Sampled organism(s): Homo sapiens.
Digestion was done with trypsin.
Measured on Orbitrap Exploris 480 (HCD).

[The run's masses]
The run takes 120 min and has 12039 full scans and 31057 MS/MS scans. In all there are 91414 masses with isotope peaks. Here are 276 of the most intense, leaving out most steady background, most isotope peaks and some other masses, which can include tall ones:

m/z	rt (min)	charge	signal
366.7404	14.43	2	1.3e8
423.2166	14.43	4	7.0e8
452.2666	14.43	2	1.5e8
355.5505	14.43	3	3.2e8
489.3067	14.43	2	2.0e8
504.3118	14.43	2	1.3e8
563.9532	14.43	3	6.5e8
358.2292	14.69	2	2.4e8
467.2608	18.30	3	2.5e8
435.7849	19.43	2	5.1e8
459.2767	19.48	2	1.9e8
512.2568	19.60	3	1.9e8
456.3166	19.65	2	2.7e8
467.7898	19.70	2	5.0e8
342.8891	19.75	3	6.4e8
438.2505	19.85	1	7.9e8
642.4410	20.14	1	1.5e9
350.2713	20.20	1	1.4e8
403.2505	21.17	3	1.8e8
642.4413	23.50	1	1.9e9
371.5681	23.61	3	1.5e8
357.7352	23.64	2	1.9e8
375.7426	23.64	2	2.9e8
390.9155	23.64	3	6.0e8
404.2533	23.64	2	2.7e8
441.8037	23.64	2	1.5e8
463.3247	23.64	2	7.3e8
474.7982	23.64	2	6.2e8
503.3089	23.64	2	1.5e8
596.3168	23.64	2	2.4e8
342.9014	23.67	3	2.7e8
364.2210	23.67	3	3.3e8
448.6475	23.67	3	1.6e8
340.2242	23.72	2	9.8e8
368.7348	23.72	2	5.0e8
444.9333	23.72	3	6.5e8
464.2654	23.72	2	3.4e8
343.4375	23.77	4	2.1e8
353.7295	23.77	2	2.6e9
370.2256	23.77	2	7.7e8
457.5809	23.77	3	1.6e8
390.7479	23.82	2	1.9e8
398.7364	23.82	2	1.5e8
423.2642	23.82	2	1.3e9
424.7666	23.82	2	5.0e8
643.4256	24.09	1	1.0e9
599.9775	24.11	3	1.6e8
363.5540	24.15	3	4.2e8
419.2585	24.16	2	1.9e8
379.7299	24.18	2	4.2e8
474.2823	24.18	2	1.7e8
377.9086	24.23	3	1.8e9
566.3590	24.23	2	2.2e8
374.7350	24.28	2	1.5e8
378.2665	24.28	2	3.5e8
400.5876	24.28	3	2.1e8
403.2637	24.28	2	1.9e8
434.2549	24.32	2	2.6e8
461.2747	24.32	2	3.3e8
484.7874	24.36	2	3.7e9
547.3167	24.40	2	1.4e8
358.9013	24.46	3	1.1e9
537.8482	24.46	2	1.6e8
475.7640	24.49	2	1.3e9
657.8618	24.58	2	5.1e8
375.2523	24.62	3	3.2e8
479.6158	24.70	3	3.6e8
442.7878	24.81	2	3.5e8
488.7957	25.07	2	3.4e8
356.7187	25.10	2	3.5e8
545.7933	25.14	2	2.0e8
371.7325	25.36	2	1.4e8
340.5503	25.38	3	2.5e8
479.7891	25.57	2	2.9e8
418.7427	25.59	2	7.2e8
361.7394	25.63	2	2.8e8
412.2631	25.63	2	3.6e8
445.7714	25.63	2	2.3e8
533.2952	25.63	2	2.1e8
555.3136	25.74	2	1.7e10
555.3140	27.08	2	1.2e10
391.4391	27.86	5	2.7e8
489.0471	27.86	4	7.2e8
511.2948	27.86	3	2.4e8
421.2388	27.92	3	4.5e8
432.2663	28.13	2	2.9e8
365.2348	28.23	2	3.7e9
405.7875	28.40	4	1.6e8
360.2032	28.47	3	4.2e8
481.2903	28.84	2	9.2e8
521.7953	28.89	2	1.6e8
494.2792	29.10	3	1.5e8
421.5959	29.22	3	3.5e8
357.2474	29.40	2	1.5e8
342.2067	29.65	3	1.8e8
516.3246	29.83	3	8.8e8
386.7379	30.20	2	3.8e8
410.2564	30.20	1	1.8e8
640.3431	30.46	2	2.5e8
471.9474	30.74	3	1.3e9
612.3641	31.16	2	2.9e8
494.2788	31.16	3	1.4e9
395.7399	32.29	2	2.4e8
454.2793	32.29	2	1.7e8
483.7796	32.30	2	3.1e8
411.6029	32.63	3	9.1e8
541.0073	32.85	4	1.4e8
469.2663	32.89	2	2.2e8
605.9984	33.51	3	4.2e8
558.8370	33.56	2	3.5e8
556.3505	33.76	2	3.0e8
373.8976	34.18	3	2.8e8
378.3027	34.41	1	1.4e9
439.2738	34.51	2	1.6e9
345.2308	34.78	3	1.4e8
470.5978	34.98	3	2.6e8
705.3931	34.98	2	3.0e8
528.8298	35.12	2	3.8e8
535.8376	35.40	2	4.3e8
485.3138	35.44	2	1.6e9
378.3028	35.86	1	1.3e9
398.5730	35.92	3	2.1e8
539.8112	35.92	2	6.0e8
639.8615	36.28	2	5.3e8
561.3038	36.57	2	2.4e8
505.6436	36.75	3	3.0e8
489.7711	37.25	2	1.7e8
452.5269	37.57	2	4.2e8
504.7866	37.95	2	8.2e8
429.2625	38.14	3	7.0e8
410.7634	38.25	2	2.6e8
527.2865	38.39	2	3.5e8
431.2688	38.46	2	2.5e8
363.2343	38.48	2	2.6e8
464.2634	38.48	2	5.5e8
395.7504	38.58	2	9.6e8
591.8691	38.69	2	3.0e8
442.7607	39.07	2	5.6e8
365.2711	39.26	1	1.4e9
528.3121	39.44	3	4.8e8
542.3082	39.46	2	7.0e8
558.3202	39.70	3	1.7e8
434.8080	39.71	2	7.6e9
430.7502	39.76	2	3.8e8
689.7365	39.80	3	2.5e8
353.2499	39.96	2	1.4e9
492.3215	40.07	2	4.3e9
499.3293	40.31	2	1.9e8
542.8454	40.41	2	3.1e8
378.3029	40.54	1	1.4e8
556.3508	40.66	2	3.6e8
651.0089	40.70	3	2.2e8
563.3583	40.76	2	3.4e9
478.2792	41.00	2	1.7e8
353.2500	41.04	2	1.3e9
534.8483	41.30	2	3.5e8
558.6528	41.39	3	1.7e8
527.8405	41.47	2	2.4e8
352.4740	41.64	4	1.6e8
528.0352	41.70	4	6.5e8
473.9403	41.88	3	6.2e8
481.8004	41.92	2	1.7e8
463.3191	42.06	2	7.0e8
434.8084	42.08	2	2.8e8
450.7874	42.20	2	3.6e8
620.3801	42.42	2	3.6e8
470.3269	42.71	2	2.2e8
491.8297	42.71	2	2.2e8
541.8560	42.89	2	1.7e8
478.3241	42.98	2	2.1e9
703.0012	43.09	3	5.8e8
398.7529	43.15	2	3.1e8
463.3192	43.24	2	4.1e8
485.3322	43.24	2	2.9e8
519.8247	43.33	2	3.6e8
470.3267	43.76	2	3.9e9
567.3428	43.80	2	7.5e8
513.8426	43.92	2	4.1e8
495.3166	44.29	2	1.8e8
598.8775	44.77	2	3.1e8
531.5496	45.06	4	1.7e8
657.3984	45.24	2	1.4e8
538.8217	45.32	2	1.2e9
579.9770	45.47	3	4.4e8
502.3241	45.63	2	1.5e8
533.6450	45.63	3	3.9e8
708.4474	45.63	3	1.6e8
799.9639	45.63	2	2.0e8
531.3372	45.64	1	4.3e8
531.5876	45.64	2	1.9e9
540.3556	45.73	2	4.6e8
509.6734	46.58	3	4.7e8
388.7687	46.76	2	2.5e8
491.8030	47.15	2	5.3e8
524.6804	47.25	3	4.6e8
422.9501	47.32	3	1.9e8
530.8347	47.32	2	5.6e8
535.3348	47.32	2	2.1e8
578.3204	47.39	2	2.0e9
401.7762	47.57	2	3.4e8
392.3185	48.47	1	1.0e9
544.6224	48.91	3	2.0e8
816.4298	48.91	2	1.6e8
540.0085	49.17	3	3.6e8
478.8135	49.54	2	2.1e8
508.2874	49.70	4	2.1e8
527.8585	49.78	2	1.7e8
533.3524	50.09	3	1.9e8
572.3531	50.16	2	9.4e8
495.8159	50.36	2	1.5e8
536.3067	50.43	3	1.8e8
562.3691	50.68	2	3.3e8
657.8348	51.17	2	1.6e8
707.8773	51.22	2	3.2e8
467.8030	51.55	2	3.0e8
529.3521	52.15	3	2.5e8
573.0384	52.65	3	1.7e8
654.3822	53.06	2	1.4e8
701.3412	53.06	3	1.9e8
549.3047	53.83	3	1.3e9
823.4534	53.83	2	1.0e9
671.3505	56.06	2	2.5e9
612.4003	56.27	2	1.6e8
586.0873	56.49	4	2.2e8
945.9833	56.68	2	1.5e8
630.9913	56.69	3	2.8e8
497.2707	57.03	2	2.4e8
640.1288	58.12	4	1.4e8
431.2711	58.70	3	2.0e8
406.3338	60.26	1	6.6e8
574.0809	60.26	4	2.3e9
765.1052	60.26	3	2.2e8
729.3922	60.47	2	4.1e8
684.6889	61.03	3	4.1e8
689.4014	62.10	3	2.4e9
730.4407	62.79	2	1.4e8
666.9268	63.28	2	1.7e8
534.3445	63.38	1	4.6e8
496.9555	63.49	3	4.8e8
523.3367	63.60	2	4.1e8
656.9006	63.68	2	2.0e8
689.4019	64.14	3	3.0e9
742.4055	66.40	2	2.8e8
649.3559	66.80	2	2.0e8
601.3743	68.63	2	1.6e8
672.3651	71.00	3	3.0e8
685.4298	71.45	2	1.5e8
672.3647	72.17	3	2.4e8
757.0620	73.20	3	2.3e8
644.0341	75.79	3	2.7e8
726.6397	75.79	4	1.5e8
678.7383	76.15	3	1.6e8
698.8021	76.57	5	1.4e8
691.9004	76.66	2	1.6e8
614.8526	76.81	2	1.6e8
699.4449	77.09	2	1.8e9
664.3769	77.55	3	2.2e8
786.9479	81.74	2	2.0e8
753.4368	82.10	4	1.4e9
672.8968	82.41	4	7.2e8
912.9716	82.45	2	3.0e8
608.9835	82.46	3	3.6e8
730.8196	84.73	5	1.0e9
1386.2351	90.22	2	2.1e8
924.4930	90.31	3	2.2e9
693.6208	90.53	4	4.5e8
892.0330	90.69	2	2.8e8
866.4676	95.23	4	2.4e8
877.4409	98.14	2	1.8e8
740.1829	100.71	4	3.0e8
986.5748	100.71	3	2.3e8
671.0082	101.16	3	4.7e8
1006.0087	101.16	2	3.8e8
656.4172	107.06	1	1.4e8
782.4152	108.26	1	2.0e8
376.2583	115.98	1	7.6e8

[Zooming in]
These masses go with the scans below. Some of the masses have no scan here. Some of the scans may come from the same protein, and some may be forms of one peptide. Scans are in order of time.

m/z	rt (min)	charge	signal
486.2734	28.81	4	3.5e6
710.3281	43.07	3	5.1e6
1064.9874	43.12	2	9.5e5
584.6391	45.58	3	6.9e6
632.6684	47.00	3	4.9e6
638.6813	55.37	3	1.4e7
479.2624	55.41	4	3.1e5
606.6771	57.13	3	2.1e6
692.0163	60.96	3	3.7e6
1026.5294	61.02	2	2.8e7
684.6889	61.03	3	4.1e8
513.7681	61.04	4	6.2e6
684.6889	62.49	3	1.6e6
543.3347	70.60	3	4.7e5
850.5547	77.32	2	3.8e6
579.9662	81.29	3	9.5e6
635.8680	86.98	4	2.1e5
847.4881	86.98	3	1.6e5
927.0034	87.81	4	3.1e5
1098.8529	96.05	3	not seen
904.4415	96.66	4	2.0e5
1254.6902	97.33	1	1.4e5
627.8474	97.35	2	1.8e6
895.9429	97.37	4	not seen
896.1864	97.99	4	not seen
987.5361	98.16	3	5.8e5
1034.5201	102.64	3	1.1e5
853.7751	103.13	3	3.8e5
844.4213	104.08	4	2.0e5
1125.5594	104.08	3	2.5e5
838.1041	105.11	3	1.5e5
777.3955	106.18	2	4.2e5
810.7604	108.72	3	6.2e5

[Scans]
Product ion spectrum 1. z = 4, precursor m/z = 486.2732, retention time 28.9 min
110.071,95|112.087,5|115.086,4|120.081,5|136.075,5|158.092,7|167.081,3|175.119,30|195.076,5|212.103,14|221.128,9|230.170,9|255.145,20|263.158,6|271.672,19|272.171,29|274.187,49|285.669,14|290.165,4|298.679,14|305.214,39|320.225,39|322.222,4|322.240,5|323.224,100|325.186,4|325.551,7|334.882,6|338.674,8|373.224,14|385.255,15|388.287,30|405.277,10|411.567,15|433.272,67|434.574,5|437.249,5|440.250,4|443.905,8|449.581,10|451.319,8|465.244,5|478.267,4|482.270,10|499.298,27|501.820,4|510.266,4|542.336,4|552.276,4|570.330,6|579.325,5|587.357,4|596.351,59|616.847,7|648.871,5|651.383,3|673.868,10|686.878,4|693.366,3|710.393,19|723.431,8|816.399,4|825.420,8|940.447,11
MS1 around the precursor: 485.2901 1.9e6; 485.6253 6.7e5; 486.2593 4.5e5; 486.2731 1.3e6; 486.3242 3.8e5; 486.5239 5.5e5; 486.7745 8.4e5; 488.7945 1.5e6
Proposed peptides:
1. [TMTpro]-QHK[TMTpro]DDNPNLPR - 0.99
Assignments:
175.12 y1
272.17 y2
385.26 y3
499.30 y4
596.35 y5
298.68 y5++
710.39 y6
825.42 y7
940.45 y8
686.88 y9++
433.27 b1
570.33 b2
285.67 b2++
501.82 b3++
334.88 b3+++
373.22 b4+++
616.85 b5++
411.57 b5+++
673.87 b6++
449.58 b6+++
158.09 y1-NH3
255.15 y2-NH3
482.27 y4-NH3
579.33 y5-NH3
290.17 y5-NH3++
693.37 y6-NH3
405.28 a1
542.34 a2
212.10 internal-NP
325.19 internal-PNL
110.07 immonium H
112.09 immonium R-NH3
305.21 cleaved tag

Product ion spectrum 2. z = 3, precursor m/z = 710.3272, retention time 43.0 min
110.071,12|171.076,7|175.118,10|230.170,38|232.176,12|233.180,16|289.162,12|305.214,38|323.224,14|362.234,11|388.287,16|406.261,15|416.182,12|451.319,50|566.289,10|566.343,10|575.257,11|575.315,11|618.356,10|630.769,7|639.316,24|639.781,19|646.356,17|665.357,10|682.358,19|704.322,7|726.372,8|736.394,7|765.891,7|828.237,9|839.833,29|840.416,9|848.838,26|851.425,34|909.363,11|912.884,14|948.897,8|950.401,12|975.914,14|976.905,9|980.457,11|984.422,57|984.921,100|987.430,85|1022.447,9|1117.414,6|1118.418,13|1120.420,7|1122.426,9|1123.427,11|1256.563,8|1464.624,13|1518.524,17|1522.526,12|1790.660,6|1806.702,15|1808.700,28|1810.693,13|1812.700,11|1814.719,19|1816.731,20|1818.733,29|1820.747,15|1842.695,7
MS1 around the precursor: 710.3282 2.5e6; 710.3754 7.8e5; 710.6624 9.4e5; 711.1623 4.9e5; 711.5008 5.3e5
Proposed peptides:
1. [TMTpro]-TC[Carbamidomethyl]VADESAENC[Carbamidomethyl]DK[TMTpro], carrying a sodium ion in place of a proton (+21.982 Da) at an undetermined site - 0.90
Assignments:
451.32 y1
566.34 y2
726.37 y3
840.42 y4
575.26 y7++
639.78 y8++
1464.62 y10
406.26 b1
566.29 b2
665.36 b3
736.39 b4
851.43 b5
980.46 b6
630.77 y8-H2O++
704.32 precursor-H2O+++
305.21 cleaved tag

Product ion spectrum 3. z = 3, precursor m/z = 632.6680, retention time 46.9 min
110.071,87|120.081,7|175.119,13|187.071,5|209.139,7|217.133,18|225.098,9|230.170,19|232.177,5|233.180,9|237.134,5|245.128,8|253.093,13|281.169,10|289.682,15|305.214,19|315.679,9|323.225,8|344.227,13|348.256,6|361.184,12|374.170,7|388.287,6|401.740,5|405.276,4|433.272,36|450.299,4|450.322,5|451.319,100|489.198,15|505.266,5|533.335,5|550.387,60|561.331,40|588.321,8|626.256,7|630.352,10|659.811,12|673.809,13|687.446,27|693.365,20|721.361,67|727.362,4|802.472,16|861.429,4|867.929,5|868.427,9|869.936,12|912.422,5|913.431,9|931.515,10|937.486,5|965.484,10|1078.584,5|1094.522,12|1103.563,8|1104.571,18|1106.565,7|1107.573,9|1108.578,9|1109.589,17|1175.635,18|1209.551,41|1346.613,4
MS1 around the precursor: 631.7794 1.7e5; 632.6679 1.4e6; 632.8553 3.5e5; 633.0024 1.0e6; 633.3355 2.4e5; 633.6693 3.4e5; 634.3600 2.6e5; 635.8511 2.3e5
Proposed peptides:
1. [TMTpro]-QQC[Carbamidomethyl]PFEDHVK[TMTpro] - 0.99
Assignments:
451.32 y1
550.39 y2
687.45 y3
344.23 y3++
802.47 y4
401.74 y4++
931.52 y5
1078.58 y6
1175.64 y7
588.32 y7++
433.27 b1
561.33 b2
721.36 b3
965.48 b5
1094.52 b6
1209.55 b7
1346.61 b8
673.81 b8++
405.28 a1
533.34 a2
693.37 a3
937.49 a5
209.14 internal-HV-CO
217.13 internal-PF-CO
225.10 internal-DH-CO
237.13 internal-HV
245.13 internal-PF
253.09 internal-DH
374.17 internal-PFE
489.20 internal-PFED
626.26 internal-PFEDH
110.07 immonium H
120.08 immonium F
305.21 cleaved tag

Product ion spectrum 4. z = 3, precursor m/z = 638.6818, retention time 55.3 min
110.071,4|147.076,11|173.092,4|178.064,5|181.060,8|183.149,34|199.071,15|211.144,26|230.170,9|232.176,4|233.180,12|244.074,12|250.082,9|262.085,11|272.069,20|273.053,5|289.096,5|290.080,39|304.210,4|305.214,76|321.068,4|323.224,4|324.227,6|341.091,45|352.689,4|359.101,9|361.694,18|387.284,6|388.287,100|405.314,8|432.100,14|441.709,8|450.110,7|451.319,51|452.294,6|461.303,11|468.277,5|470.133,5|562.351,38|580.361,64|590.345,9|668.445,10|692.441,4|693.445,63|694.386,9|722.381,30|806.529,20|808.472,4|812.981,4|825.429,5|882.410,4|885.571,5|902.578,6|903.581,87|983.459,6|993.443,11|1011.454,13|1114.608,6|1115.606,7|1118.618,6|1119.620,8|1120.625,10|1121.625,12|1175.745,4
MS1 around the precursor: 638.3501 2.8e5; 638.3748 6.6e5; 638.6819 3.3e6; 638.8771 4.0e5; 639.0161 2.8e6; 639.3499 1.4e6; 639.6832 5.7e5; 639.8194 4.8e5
Proposed peptides:
1. EC[Carbamidomethyl]C[Carbamidomethyl]EK[TMTpro]PLLEK[TMTpro] - 0.99
Assignments:
451.32 y1
580.36 y2
693.45 y3
806.53 y4
903.58 y5
452.29 y5++
668.45 y6++
812.98 y8++
290.08 b2
450.11 b3
1011.45 b5
562.35 y2-H2O
885.57 y5-H2O
272.07 b2-H2O
432.10 b3-H2O
993.44 b5-H2O
262.09 a2
983.46 a5
183.15 internal-PL-CO
211.14 internal-PL
321.07 internal-C[Carbamidomethyl]C[Carbamidomethyl]
324.23 internal-PLL
722.38 internal-C[Carbamidomethyl]EK[TMTpro]
882.41 internal-C[Carbamidomethyl]C[Carbamidomethyl]EK[TMTpro]
305.21 cleaved tag

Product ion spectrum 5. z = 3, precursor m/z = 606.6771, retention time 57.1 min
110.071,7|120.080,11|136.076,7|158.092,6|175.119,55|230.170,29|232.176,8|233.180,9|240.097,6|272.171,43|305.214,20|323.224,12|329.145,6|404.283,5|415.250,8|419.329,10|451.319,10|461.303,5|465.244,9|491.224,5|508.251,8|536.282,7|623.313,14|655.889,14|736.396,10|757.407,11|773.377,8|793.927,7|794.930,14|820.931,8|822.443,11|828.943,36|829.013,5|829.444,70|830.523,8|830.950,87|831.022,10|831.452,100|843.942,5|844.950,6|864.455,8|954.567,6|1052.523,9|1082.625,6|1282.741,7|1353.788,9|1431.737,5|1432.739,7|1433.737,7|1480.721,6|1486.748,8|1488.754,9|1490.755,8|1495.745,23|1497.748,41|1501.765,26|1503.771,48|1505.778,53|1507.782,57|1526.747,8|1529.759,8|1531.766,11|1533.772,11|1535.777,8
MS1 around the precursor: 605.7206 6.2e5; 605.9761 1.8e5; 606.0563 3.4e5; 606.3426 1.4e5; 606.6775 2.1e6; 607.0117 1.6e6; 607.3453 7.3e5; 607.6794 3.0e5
Proposed peptides:
1. [TMTpro]-C[Carbamidomethyl]ASLQK[TMTpro]FGE[Methyl]R - 0.15
2. [TMTpro]-C[Carbamidomethyl]ASIQK[TMTpro]FGE[Methyl]R - 0.15
Assignments (first sequence):
175.12 y1
954.57 y5
1082.63 y6
1282.74 y8
1353.79 y9
465.24 b1
536.28 b2
623.31 b3
736.40 b4
864.46 b5
158.09 y1-NH3
120.08 immonium F
305.21 cleaved tag

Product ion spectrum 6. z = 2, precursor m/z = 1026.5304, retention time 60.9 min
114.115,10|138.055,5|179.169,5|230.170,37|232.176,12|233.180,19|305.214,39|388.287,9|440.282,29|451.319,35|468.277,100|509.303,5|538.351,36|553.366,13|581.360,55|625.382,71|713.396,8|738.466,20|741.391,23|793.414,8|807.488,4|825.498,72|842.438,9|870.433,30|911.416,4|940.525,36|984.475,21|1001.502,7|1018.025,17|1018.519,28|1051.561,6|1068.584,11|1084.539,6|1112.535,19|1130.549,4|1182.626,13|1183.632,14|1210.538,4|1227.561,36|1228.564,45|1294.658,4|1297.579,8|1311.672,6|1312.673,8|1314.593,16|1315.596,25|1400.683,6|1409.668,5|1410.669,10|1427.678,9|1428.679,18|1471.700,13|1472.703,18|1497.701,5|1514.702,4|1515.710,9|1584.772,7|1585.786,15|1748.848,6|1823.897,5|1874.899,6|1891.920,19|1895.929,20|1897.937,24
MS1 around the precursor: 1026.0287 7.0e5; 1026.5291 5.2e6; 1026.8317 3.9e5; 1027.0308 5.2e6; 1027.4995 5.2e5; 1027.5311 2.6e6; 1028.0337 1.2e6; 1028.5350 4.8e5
Proposed peptides:
1. [TMTpro]-YIC[Carbamidomethyl]ENQDSISSK[TMTpro] - 0.99
Assignments:
451.32 y1
538.35 y2
625.38 y3
738.47 y4
825.50 y5
940.53 y6
1068.58 y7
1182.63 y8
1311.67 y9
1471.70 y10
1584.77 y11
468.28 b1
581.36 b2
741.39 b3
870.43 b4
984.48 b5
1112.54 b6
1227.56 b7
1314.59 b8
1427.68 b9
1514.70 b10
807.49 y5-H2O
1051.56 y7-NH3
1210.54 b7-NH3
1409.67 b9-H2O
440.28 a1
553.37 a2
713.40 a3
842.44 a4
1084.54 a6
1018.03 precursor-NH3++
305.21 cleaved tag
1018.52 precursor-NH3++ isotope
1183.63 y8 isotope
1228.56 b7 isotope
1312.67 y9 isotope
1315.60 b8 isotope
1472.70 y10 isotope

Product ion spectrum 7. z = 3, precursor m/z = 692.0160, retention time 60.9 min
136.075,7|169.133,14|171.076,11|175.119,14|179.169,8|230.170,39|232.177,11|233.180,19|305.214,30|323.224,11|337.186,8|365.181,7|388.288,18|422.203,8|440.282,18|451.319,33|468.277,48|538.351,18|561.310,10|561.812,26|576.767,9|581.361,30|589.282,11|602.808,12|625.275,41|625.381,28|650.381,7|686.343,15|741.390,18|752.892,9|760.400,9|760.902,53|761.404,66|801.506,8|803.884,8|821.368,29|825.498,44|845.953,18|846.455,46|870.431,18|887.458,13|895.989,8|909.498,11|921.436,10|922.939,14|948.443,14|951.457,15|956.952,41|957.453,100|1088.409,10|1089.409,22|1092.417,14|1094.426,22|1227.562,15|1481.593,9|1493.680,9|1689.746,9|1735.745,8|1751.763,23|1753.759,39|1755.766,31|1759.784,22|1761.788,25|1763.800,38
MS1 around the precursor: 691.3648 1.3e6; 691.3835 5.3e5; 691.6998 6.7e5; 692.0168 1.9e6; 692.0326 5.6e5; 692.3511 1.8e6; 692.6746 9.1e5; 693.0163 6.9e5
Relative to scan 6, the neutral mass is about 21.98 Da heavier. Recurring here: that scan's b1, b2, b3, b4, y1, y2, y3 and y5. Moved by the same mass: scan 6's y10 to 1493.68.
Proposed peptides:
1. [TMTpro]-YIC[Carbamidomethyl]ENQDSISSK[TMTpro] and a sodium ion in place of a proton (+21.982 Da), position not fixed by the fragments - 0.90
Assignments:
451.32 y1
538.35 y2
625.38 y3
825.50 y5
602.81 y8++
1493.68 y10
803.88 y11++
468.28 b1
581.36 b2
741.39 b3
870.43 b4
440.28 a1
686.34 precursor-NH3+++
136.08 immonium Y
305.21 cleaved tag

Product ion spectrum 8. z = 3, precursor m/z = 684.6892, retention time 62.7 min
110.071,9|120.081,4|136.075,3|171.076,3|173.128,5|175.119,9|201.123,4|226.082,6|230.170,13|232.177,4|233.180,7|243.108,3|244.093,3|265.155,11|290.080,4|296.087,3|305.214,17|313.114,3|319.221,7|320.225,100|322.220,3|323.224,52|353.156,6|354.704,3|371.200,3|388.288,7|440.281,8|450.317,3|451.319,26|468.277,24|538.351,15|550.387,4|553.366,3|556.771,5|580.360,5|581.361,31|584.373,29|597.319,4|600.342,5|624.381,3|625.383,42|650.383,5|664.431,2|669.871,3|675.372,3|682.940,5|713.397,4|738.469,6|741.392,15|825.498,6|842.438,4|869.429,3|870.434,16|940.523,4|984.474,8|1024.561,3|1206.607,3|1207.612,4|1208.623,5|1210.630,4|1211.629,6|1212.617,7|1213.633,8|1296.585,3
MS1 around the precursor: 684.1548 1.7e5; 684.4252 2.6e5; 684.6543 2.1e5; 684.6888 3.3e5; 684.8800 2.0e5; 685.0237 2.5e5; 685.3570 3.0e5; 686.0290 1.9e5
Same neutral mass as scan 6, in a different charge state, but 2 min later. Recurring here: scan 6's b4, b5, y1, y2, y3, y4, y5 and y6.
Proposed peptides:
1. [TMTpro]-YIC[Carbamidomethyl]ENQDSISSK[TMTpro] - 0.99
Assignments:
451.32 y1
538.35 y2
625.38 y3
738.47 y4
825.50 y5
940.52 y6
468.28 b1
581.36 b2
741.39 b3
870.43 b4
984.47 b5
1296.59 b8-H2O
440.28 a1
553.37 a2
713.40 a3
842.44 a4
136.08 immonium Y
305.21 cleaved tag

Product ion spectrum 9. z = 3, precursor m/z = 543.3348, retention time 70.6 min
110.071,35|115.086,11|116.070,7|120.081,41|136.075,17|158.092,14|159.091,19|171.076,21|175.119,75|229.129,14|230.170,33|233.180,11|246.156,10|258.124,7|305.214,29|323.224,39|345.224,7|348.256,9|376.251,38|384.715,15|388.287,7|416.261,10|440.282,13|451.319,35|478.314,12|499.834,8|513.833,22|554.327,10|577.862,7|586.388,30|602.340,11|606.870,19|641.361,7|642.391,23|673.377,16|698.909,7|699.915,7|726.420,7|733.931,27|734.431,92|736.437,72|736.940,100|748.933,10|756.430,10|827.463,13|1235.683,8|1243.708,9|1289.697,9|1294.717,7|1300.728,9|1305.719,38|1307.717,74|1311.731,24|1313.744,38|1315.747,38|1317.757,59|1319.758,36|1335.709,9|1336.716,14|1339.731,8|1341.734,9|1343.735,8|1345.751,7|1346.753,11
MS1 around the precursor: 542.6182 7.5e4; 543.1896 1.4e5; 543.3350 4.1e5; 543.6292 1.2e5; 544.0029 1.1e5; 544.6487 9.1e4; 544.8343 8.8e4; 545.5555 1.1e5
Proposed peptides:
1. [TMTpro]-AFK[TMTpro]AWAVAR - 0.99
Assignments:
175.12 y1
246.16 y2
345.22 y3
416.26 y4
602.34 y5
673.38 y6
376.25 b1
478.31 b3++
513.83 b4++
606.87 b5++
642.39 b6++
158.09 y1-NH3
229.13 y2-NH3
348.26 a1
120.08 immonium F
159.09 immonium W
305.21 cleaved tag

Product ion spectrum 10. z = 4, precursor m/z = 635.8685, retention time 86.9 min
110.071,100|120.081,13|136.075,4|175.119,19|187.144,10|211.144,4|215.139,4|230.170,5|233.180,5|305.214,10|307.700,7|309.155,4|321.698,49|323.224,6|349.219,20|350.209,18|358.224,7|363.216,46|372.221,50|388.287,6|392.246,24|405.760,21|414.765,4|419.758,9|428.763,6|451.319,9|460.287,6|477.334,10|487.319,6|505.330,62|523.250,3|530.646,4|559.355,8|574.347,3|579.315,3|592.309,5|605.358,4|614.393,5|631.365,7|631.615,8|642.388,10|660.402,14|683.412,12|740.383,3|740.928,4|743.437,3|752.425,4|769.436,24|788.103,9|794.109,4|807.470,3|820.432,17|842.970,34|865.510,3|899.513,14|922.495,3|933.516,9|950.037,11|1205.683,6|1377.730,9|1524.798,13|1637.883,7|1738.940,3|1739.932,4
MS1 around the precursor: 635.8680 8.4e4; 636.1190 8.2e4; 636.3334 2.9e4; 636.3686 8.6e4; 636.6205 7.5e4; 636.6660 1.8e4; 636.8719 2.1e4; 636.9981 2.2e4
Proposed peptides:
1. [TMTpro]-SLHTLFGDK[TMTpro]LC[Carbamidomethyl]TVATLR - 0.99
Assignments:
175.12 y1
460.29 y4
559.36 y5
660.40 y6
820.43 y7
933.52 y8
683.41 y9++
740.93 y10++
769.44 y11++
842.97 y12++
899.51 y13++
950.04 y14++
392.25 b1
505.33 b2
642.39 b3
321.70 b3++
743.44 b4
372.22 b4++
428.76 b5++
574.35 b10+++
487.32 b2-H2O
363.22 b4-H2O++
419.76 b5-H2O++
579.32 b8-H2O++
477.33 a2
614.39 a3
631.37 precursor-H2O++++
631.62 precursor-NH3++++
187.14 internal-TL-CO
215.14 internal-TL
605.36 internal-GDK[TMTpro]
752.43 internal-FGDK[TMTpro]
807.47 internal-K[TMTpro]LC[Carbamidomethyl]T
110.07 immonium H
120.08 immonium F
305.21 cleaved tag

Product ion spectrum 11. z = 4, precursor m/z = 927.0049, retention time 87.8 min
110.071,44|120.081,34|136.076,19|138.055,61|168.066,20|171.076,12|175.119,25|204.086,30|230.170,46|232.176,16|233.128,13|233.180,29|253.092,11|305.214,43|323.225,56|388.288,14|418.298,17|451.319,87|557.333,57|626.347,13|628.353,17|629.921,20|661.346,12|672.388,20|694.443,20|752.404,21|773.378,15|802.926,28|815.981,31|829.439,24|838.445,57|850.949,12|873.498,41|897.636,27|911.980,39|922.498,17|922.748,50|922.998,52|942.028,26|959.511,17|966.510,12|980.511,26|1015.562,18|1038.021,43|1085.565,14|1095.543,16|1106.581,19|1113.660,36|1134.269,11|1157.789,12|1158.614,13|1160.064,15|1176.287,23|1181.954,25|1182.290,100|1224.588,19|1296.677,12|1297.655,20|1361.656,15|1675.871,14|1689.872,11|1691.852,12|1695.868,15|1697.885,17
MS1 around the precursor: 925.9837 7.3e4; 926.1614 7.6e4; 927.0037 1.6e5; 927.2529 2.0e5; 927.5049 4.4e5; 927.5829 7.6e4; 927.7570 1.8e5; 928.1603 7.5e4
Proposed peptides: unknown

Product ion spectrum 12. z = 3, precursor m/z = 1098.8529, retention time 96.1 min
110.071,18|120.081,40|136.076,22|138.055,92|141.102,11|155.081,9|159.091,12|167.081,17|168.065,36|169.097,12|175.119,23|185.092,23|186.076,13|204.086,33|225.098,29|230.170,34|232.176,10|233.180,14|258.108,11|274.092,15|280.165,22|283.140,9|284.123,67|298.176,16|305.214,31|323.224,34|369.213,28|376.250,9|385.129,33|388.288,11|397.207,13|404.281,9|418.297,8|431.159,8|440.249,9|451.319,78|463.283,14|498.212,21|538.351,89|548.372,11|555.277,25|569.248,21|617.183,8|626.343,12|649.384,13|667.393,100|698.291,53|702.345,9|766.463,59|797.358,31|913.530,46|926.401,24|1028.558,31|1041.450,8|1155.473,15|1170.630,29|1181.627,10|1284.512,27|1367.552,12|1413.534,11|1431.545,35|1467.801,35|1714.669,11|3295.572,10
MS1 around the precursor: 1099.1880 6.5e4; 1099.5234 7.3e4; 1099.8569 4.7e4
Proposed peptides:
1. SHC[Carbamidomethyl]IAEVENDEM[Oxidation]PADLPSLAADFVESK[TMTpro] - 0.99
Assignments:
451.32 y1
538.35 y2
667.39 y3
766.46 y4
913.53 y5
1028.56 y6
1170.63 y8
1467.80 y11
225.10 b2
385.13 b3
498.21 b4
569.25 b5
698.29 b6
797.36 b7
926.40 b8
1155.47 b10
1284.51 b11
1431.55 b12
1714.67 b15
649.38 y3-H2O
1367.55 b12-CH4SO
1413.53 b12-H2O
141.10 internal-PA-CO
167.08 internal-PS-H2O
169.10 internal-PA
185.09 internal-PS
258.11 internal-AAD
280.17 internal-LPS-H2O
284.12 internal-PAD
298.18 internal-LPS
369.21 internal-PSLA
397.21 internal-PADL
431.16 internal-M[Oxidation]PAD
440.25 internal-PSLAA
555.28 internal-PSLAAD
110.07 immonium H
120.08 immonium F
305.21 cleaved tag

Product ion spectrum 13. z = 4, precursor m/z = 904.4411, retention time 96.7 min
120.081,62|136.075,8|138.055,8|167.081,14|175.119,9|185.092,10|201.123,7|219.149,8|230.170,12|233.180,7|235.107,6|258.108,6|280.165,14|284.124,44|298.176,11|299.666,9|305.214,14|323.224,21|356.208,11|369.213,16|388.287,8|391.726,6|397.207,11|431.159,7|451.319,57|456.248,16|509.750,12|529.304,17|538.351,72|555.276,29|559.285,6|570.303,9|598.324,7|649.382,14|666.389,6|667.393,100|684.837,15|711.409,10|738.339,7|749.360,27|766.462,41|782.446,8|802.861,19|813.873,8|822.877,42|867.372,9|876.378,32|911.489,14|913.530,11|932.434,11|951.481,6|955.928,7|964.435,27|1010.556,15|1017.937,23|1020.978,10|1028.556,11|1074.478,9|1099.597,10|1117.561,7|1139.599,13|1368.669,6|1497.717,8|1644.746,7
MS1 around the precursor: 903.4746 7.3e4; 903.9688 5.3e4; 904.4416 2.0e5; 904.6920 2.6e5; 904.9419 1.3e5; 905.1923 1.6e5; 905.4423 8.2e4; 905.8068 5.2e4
Proposed peptides:
1. [TMTpro]-SH[Oxidation]C[Carbamidomethyl]IAEVENDEM[Oxidation]PADLPSLAADFVESK[TMTpro] - 0.35
Assignments:
451.32 y1
538.35 y2
667.39 y3
766.46 y4
913.53 y5
1028.56 y6
1099.60 y7
509.75 b6++
1117.56 b7
559.29 b7++
738.34 b10++
802.86 b11++
876.38 b12++
1017.94 b15++
1074.48 b16++
649.38 y3-H2O
867.37 b12-H2O++
167.08 internal-PS-H2O
185.09 internal-PS
201.12 internal-SL
258.11 internal-AAD
280.17 internal-LPS-H2O
284.12 internal-PAD
298.18 internal-LPS
369.21 internal-PSLA
397.21 internal-PADL
431.16 internal-M[Oxidation]PAD
555.28 internal-PSLAAD
120.08 immonium F
305.21 cleaved tag

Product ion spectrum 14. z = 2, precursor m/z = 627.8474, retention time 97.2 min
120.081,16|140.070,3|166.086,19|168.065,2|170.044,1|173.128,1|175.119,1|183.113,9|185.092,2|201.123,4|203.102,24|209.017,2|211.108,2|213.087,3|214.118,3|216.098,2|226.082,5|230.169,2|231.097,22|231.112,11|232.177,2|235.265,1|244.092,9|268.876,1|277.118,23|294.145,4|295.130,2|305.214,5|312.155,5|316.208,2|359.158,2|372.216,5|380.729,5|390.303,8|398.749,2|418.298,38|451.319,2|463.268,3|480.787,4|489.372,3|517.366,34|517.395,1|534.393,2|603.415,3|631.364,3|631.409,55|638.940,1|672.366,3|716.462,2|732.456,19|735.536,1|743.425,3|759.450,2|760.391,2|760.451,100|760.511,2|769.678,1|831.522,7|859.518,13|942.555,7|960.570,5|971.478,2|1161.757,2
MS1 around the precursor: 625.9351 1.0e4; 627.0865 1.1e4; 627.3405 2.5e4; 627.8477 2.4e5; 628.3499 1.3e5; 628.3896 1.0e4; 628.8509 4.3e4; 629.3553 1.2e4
Proposed peptides:
1. [TMTpro]-LVNEVTEF - 0.99
Assignments:
166.09 y1
295.13 y2
418.30 b1
517.37 b2
631.41 b3
760.45 b4
859.52 b5
960.57 b6
277.12 y2-H2O
743.43 b4-NH3
942.56 b6-H2O
390.30 a1
489.37 a2
603.42 a3
732.46 a4
831.52 a5
173.13 internal-VT-CO
183.11 internal-VT-H2O
201.12 internal-VT
203.10 internal-TE-CO
213.09 internal-TE-H2O
214.12 internal-VN
216.10 internal-NE-CO
226.08 internal-NE-H2O
231.10 internal-TE
244.09 internal-NE
120.08 immonium F
305.21 cleaved tag

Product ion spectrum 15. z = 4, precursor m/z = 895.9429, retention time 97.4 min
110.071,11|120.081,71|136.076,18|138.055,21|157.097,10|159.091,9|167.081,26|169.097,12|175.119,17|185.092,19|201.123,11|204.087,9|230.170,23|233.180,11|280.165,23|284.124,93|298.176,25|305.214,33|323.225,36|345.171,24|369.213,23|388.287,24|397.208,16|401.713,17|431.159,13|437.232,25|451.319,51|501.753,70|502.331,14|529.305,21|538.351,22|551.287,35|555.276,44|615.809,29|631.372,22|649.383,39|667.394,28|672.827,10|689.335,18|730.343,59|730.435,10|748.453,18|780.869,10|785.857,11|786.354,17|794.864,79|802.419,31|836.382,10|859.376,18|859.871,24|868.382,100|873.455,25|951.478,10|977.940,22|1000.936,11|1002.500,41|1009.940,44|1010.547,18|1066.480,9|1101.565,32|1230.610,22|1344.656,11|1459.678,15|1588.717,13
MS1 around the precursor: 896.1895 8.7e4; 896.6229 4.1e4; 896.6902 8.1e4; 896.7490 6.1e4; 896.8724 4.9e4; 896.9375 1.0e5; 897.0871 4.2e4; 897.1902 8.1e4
Proposed peptides:
1. [TMTpro]-SHC[Carbamidomethyl]IAEVENDEM[Oxidation]PADLPSLAADFVE[Dehydrated]SK[TMTpro] - 0.80
Assignments:
451.32 y1
538.35 y2
649.38 y3
748.45 y4
1010.55 y6
529.31 b2
689.34 b3
345.17 b3++
802.42 b4
401.71 b4++
873.46 b5
437.23 b5++
1002.50 b6
501.75 b6++
1101.57 b7
551.29 b7++
1230.61 b8
615.81 b8++
1344.66 b9
672.83 b9++
1459.68 b10
730.34 b10++
1588.72 b11
794.86 b11++
868.38 b12++
1009.94 b15++
1066.48 b16++
631.37 y3-H2O
730.44 y4-H2O
785.86 b11-H2O++
786.35 b11-NH3++
859.38 b12-H2O++
859.87 b12-NH3++
1000.94 b15-H2O++
157.10 internal-PS-CO
167.08 internal-PS-H2O
169.10 internal-PA
185.09 internal-PS
201.12 internal-SL
280.17 internal-LPS-H2O
284.12 internal-PAD
298.18 internal-LPS
369.21 internal-PSLA
397.21 internal-PADL
431.16 internal-M[Oxidation]PAD
555.28 internal-PSLAAD
110.07 immonium H
120.08 immonium F
305.21 cleaved tag

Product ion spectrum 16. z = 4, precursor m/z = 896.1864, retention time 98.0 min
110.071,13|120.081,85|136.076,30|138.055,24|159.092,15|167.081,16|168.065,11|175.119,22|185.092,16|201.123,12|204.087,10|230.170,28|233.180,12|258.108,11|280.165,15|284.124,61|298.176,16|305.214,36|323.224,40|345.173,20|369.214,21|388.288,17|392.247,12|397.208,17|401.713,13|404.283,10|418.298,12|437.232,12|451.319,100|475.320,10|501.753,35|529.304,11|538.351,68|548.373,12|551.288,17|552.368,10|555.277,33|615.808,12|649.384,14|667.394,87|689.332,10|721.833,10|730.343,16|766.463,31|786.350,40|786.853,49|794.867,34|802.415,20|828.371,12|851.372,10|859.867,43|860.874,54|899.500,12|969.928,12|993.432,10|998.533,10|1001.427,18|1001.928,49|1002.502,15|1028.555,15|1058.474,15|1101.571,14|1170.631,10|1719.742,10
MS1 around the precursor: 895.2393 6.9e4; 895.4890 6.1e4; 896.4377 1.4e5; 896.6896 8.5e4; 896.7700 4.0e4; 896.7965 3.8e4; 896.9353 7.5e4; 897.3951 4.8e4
Proposed peptides: unknown

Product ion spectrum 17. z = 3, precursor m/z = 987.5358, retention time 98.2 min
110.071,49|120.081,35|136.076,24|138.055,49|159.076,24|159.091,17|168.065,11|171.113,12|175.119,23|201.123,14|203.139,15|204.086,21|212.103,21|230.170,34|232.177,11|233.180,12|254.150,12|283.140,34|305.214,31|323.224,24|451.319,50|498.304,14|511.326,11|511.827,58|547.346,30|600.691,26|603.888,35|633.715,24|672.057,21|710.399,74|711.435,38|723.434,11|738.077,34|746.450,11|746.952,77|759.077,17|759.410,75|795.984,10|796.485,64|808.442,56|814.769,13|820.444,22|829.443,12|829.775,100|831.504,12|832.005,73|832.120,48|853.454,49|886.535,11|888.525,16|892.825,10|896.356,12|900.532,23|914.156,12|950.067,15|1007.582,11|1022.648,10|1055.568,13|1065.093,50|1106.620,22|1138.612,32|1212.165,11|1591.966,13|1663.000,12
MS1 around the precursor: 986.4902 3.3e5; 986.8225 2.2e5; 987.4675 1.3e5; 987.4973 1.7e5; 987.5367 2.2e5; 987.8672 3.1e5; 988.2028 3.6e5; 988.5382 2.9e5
Proposed peptides:
1. [TMTpro]-K[TMTpro]VADALTNAVAHVDDM[Oxidation]PNALSAL - 0.95
Assignments:
203.14 y2
1022.65 b4
511.83 b4++
547.35 b5++
603.89 b6++
711.44 b8++
746.95 b9++
1591.97 b10
796.49 b10++
1663.00 b11
832.01 b11++
900.53 b12++
950.07 b13++
1007.58 b14++
1065.09 b15++
1138.61 b16++
283.14 internal-PNA
110.07 immonium H
305.21 cleaved tag

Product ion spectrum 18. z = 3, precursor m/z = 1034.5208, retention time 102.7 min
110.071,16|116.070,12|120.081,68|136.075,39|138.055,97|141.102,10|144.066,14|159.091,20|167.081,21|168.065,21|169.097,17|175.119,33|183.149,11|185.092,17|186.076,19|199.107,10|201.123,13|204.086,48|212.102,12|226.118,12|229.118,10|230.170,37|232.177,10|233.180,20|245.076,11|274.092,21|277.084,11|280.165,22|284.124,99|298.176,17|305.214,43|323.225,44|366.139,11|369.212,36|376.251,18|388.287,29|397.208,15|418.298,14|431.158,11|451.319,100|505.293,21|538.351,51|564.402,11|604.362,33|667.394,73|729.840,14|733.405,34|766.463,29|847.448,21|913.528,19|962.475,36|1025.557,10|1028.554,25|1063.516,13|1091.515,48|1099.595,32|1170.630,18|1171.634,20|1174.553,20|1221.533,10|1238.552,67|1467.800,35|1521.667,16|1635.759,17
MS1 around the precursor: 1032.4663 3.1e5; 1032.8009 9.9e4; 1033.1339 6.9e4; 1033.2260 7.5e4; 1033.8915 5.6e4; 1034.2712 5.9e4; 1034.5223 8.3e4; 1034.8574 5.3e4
Against scan 12, this peptide measures about 193.00 Da lighter. Recurring here: that scan's y1, y2, y3, y4, y5, y6, y8 and y11. Moved by the same mass: scan 12's b5 to 376.25 (b1 here), b6 to 505.29 (b2 here), b7 to 604.36 (b3 here), b8 to 733.41 (b4 here), b10 to 962.48 (b6 here).
Proposed peptides:
1. [TMTpro]-AEVENDEM[Oxidation]PADLPSLAADFVESK[TMTpro] - 0.99
Assignments:
451.32 y1
538.35 y2
667.39 y3
766.46 y4
913.53 y5
1028.55 y6
1099.60 y7
1170.63 y8
1467.80 y11
376.25 b1
505.29 b2
604.36 b3
733.41 b4
847.45 b5
962.48 b6
1091.52 b7
1238.55 b8
1521.67 b11
1174.55 b8-CH4SO
1221.53 b8-NH3
1063.52 a7
141.10 internal-PA-CO
167.08 internal-PS-H2O
169.10 internal-PA
185.09 internal-PS
201.12 internal-SL
229.12 internal-EV
245.08 internal-DE
277.08 internal-EM[Oxidation]
280.17 internal-LPS-H2O
284.12 internal-PAD
298.18 internal-LPS
369.21 internal-PSLA
397.21 internal-PADL
431.16 internal-M[Oxidation]PAD
120.08 immonium F
305.21 cleaved tag
1171.63 y8 isotope

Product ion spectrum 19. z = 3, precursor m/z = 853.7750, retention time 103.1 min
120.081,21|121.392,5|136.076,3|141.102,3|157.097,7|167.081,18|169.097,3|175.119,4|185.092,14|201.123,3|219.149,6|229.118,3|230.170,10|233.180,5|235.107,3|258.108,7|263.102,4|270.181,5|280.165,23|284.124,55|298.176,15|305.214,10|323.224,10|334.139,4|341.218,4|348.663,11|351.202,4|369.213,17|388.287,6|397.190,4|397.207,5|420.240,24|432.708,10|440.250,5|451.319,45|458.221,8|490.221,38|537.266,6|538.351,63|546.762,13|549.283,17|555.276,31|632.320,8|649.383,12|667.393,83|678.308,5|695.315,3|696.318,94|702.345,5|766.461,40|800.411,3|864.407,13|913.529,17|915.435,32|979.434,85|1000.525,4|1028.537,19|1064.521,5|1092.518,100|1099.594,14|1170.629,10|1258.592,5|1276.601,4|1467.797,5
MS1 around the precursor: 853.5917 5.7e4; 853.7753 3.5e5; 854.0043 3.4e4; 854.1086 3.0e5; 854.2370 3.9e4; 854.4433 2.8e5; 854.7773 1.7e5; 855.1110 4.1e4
Compared with scan 18, this peptide measures about 542.24 Da lighter. The peaks in common include that scan's y1, y2, y3, y4, y5, y7, y8 and y11. Shifted by that mass: scan 18's b6 to 420.24 (b1 here), b7 to 549.28 (b2 here), b8 to 696.32 (b3 here), b11 to 979.43 (b6 here).
Proposed peptides:
1. [TMTpro]-DEM[Oxidation]PADLPSLAADFVESK[TMTpro] - 0.99
Assignments:
451.32 y1
538.35 y2
667.39 y3
766.46 y4
913.53 y5
1099.59 y7
1170.63 y8
1467.80 y11
420.24 b1
549.28 b2
696.32 b3
864.41 b5
979.43 b6
1092.52 b7
1276.60 b9
649.38 y3-H2O
632.32 b3-CH4SO
678.31 b3-H2O
800.41 b5-CH4SO
915.44 b6-CH4SO
1258.59 b9-H2O
1064.52 a7
141.10 internal-PA-CO
157.10 internal-PS-CO
167.08 internal-PS-H2O
169.10 internal-PA
185.09 internal-PS
201.12 internal-SL
229.12 internal-DL
235.11 internal-DF-CO
258.11 internal-AAD
263.10 internal-DF
280.17 internal-LPS-H2O
284.12 internal-PAD
298.18 internal-LPS
334.14 internal-ADF
369.21 internal-PSLA
397.21 internal-PADL
440.25 internal-PSLAA
555.28 internal-PSLAAD
120.08 immonium F
305.21 cleaved tag

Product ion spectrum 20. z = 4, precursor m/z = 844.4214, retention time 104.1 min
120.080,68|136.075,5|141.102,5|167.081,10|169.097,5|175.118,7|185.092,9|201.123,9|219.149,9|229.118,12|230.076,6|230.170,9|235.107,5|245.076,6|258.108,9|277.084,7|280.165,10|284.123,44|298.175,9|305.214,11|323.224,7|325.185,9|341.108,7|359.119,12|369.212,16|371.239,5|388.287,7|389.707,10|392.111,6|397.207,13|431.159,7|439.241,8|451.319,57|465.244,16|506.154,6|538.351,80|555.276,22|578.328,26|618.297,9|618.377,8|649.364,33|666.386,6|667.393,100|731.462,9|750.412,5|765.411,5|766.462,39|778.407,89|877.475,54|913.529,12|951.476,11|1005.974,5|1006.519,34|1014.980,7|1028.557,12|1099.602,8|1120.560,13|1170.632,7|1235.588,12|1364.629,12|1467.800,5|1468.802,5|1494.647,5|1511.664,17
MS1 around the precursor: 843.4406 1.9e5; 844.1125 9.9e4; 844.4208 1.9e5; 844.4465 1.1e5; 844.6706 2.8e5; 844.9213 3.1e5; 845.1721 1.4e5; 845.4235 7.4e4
Compared with scan 12, this peptide measures about 80.12 Da heavier. Recurring here: scan 12's y1, y2, y3, y4, y5, y6, y8 and y11. Moved by the same mass: that scan's b3 to 465.24 (b1 here), b4 to 578.33 (b2 here), b5 to 649.36 (b3 here), b6 to 778.41 (b4 here), b7 to 877.48 (b5 here).
Proposed peptides:
1. [TMTpro]-C[Carbamidomethyl]IAEVENDEM[Oxidation]PADLPSLAADFVESK[TMTpro] - 0.95
Assignments:
451.32 y1
538.35 y2
667.39 y3
766.46 y4
913.53 y5
1028.56 y6
1099.60 y7
1170.63 y8
1467.80 y11
465.24 b1
578.33 b2
649.36 b3
778.41 b4
877.48 b5
1006.52 b6
1120.56 b7
1235.59 b8
1364.63 b9
1511.66 b10
1494.65 b10-NH3
750.41 a4
141.10 internal-PA-CO
167.08 internal-PS-H2O
169.10 internal-PA
185.09 internal-PS
201.12 internal-SL
229.12 internal-EV
230.08 internal-ND
245.08 internal-DE
258.11 internal-AAD
277.08 internal-EM[Oxidation]
280.17 internal-LPS-H2O
284.12 internal-PAD
298.18 internal-LPS
341.11 internal-END-H2O
359.12 internal-END
369.21 internal-PSLA
392.11 internal-DEM[Oxidation]
397.21 internal-PADL
431.16 internal-M[Oxidation]PAD
506.15 internal-NDEM[Oxidation]
555.28 internal-PSLAAD
120.08 immonium F
305.21 cleaved tag
1468.80 y11 isotope

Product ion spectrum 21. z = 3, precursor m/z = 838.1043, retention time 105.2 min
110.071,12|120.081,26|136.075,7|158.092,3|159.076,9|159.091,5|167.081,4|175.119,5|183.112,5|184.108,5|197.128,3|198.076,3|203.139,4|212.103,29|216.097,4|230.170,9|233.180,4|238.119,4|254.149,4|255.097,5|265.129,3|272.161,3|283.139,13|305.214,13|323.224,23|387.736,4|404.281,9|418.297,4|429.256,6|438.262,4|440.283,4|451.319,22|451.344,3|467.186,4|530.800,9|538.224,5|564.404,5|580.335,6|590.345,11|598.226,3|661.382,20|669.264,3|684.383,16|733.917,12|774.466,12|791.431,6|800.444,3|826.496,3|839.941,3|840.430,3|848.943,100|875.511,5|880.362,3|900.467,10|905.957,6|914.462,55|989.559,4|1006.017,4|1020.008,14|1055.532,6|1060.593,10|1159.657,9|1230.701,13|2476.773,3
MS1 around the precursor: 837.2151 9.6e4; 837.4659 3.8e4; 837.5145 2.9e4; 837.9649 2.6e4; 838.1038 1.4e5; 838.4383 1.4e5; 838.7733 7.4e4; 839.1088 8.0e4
Proposed peptides:
1. [TMTpro]-VADALTNAVAHVDDMPNALSAL - 0.99
Assignments:
203.14 y2
404.28 b1
590.35 b3
661.38 b4
774.47 b5
875.51 b6
989.56 b7
1060.59 b8
1159.66 b9
1230.70 b10
684.38 b11++
733.92 b12++
791.43 b13++
848.94 b14++
914.46 b15++
1020.01 b17++
1055.53 b18++
272.16 y3-H2O
839.94 b14-H2O++
840.43 b14-NH3++
905.96 b15-NH3++
159.08 internal-SA
184.11 internal-PN-CO
212.10 internal-PN
216.10 internal-TN
283.14 internal-PNA
467.19 internal-HVDD
110.07 immonium H
305.21 cleaved tag

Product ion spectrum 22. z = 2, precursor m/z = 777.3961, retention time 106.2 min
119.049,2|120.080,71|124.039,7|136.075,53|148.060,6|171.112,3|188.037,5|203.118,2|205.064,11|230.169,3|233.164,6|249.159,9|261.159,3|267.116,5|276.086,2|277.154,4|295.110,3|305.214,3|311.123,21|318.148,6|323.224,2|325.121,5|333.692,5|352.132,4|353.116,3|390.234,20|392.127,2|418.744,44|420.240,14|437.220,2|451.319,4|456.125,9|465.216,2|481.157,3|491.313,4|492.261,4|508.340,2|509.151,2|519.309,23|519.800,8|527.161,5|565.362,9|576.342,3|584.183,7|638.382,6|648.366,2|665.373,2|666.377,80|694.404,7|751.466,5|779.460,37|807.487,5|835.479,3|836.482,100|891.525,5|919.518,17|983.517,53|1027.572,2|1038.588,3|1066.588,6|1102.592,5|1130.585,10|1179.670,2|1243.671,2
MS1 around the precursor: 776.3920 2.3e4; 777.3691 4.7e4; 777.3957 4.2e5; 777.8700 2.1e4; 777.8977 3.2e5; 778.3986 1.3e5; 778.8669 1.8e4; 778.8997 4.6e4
Proposed peptides:
1. [TMTpro]-DVFLGM[Oxidation]FLYE - 0.99
Assignments:
148.06 y1
311.12 y2
420.24 b1
519.31 b2
666.38 b3
779.46 b4
836.48 b5
983.52 b6
1130.59 b7
1243.67 b8
648.37 b3-H2O
919.52 b6-CH4SO
1066.59 b7-CH4SO
1179.67 b8-CH4SO
491.31 a2
638.38 a3
751.47 a4
1102.59 a7
171.11 internal-LG
205.06 internal-GM[Oxidation]
233.16 internal-FL-CO
249.16 internal-LY-CO
261.16 internal-FL
267.12 internal-M[Oxidation]F-CO
277.15 internal-LY
295.11 internal-M[Oxidation]F
318.15 internal-LGM[Oxidation]
352.13 internal-GM[Oxidation]F
465.22 internal-FLGM[Oxidation]
120.08 immonium F
136.08 immonium Y
305.21 cleaved tag

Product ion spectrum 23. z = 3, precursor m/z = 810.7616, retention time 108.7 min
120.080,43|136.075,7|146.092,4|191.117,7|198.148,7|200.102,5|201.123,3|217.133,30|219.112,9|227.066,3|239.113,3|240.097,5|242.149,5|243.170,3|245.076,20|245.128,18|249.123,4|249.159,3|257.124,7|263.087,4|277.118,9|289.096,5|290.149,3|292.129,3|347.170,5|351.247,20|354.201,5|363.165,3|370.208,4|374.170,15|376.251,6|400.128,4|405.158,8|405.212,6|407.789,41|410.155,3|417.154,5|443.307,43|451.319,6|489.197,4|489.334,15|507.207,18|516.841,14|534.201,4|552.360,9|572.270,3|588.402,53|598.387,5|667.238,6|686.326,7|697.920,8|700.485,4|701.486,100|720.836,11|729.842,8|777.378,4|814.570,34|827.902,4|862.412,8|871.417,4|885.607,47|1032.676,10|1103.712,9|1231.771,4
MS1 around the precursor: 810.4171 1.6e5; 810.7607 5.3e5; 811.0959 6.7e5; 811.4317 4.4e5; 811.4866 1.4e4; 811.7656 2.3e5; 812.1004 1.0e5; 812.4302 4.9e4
Proposed peptides:
1. [TMTpro]-ALVLIAFAQYLQQC[Carbamidomethyl]PFED - 0.99
Assignments:
263.09 y2
410.16 y3
507.21 y4
667.24 y5
376.25 b1
489.33 b2
588.40 b3
701.49 b4
814.57 b5
885.61 b6
1032.68 b7
1103.71 b8
1231.77 b9
245.08 y2-H2O
489.20 y4-H2O
191.12 internal-AF-CO
200.10 internal-AQ
217.13 internal-PF-CO
219.11 internal-AF
242.15 internal-LQ
245.13 internal-PF
249.12 internal-FE-CO
257.12 internal-QQ
277.12 internal-FE
289.10 internal-QC[Carbamidomethyl]
290.15 internal-AFA
292.13 internal-QY
347.17 internal-FAQ
363.17 internal-AQY
370.21 internal-LQQ
374.17 internal-PFE
405.16 internal-C[Carbamidomethyl]PF
405.21 internal-QYL
417.15 internal-QQC[Carbamidomethyl]
534.20 internal-C[Carbamidomethyl]PFE
120.08 immonium F
136.08 immonium Y

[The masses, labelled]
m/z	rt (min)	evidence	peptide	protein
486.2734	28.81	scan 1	[TMTpro]-QHK[TMTpro]DDNPNLPR	ALB
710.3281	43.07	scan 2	[TMTpro]-TC[Carbamidomethyl]VADESAENC[Carbamidomethyl]DK[TMTpro] plus a sodium ion in place of a proton (+21.982 Da), site not determined	ALB
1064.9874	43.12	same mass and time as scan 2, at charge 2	[TMTpro]-TC[Carbamidomethyl]VADESAENC[Carbamidomethyl]DK[TMTpro] plus a sodium ion in place of a proton (+21.982 Da), site not determined	ALB
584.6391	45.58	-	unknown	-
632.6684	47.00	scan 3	[TMTpro]-QQC[Carbamidomethyl]PFEDHVK[TMTpro]	ALB
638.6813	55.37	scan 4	EC[Carbamidomethyl]C[Carbamidomethyl]EK[TMTpro]PLLEK[TMTpro]	ALB
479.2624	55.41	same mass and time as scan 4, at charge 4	EC[Carbamidomethyl]C[Carbamidomethyl]EK[TMTpro]PLLEK[TMTpro]	ALB
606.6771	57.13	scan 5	[TMTpro]-C[Carbamidomethyl]ASLQK[TMTpro]FGE[Methyl]R (only a guess)	ALB, if the peptide is right
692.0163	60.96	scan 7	[TMTpro]-YIC[Carbamidomethyl]ENQDSISSK[TMTpro] with a sodium ion in place of a proton (+21.982 Da); the site is not settled	ALB
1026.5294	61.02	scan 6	[TMTpro]-YIC[Carbamidomethyl]ENQDSISSK[TMTpro]	ALB
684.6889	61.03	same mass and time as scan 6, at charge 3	[TMTpro]-YIC[Carbamidomethyl]ENQDSISSK[TMTpro]	ALB
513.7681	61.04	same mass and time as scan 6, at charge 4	[TMTpro]-YIC[Carbamidomethyl]ENQDSISSK[TMTpro]	ALB
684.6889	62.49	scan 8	[TMTpro]-YIC[Carbamidomethyl]ENQDSISSK[TMTpro]	ALB
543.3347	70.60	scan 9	[TMTpro]-AFK[TMTpro]AWAVAR	ALB
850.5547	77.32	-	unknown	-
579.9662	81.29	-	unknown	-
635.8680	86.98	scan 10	[TMTpro]-SLHTLFGDK[TMTpro]LC[Carbamidomethyl]TVATLR	ALB
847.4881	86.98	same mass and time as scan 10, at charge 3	[TMTpro]-SLHTLFGDK[TMTpro]LC[Carbamidomethyl]TVATLR	ALB
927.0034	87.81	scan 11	unknown	-
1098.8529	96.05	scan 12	SHC[Carbamidomethyl]IAEVENDEM[Oxidation]PADLPSLAADFVESK[TMTpro]	ALB
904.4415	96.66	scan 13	[TMTpro]-SH[Oxidation]C[Carbamidomethyl]IAEVENDEM[Oxidation]PADLPSLAADFVESK[TMTpro] (only a guess)	ALB, if the peptide is right
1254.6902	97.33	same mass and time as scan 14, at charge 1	[TMTpro]-LVNEVTEF	ALB
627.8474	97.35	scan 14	[TMTpro]-LVNEVTEF	ALB
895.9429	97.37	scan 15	[TMTpro]-SHC[Carbamidomethyl]IAEVENDEM[Oxidation]PADLPSLAADFVE[Dehydrated]SK[TMTpro] (uncertain)	ALB, if the peptide is right
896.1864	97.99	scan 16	unknown	-
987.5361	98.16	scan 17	[TMTpro]-K[TMTpro]VADALTNAVAHVDDM[Oxidation]PNALSAL	HBA1 (or a close relative)
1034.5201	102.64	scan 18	[TMTpro]-AEVENDEM[Oxidation]PADLPSLAADFVESK[TMTpro]	ALB
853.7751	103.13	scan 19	[TMTpro]-DEM[Oxidation]PADLPSLAADFVESK[TMTpro]	ALB
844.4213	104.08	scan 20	[TMTpro]-C[Carbamidomethyl]IAEVENDEM[Oxidation]PADLPSLAADFVESK[TMTpro]	ALB
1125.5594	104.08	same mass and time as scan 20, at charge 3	[TMTpro]-C[Carbamidomethyl]IAEVENDEM[Oxidation]PADLPSLAADFVESK[TMTpro]	ALB
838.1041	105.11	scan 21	[TMTpro]-VADALTNAVAHVDDMPNALSAL	HBA1 (or a close relative)
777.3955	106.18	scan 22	[TMTpro]-DVFLGM[Oxidation]FLYE	ALB
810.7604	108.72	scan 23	[TMTpro]-ALVLIAFAQYLQQC[Carbamidomethyl]PFED	ALB

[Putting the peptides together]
- Scans 1, 2, 3, 4, 6, 7, 8, 9, 10, 12, 14, 18, 19, 20, 22 and 23: 14 peptides of Albumin (ALB, P02768). These scans cover residues 45-73, 76-105, 128-138, 234-242, 287-298, 301-337 and 348-357 of its 609 residues. Scans 5, 13 and 15 may belong here too.
- Scans 17 and 21: 2 peptides of Hemoglobin subunit alpha (HBA1, P69905). These scans cover residues 62-84 of its 142 residues.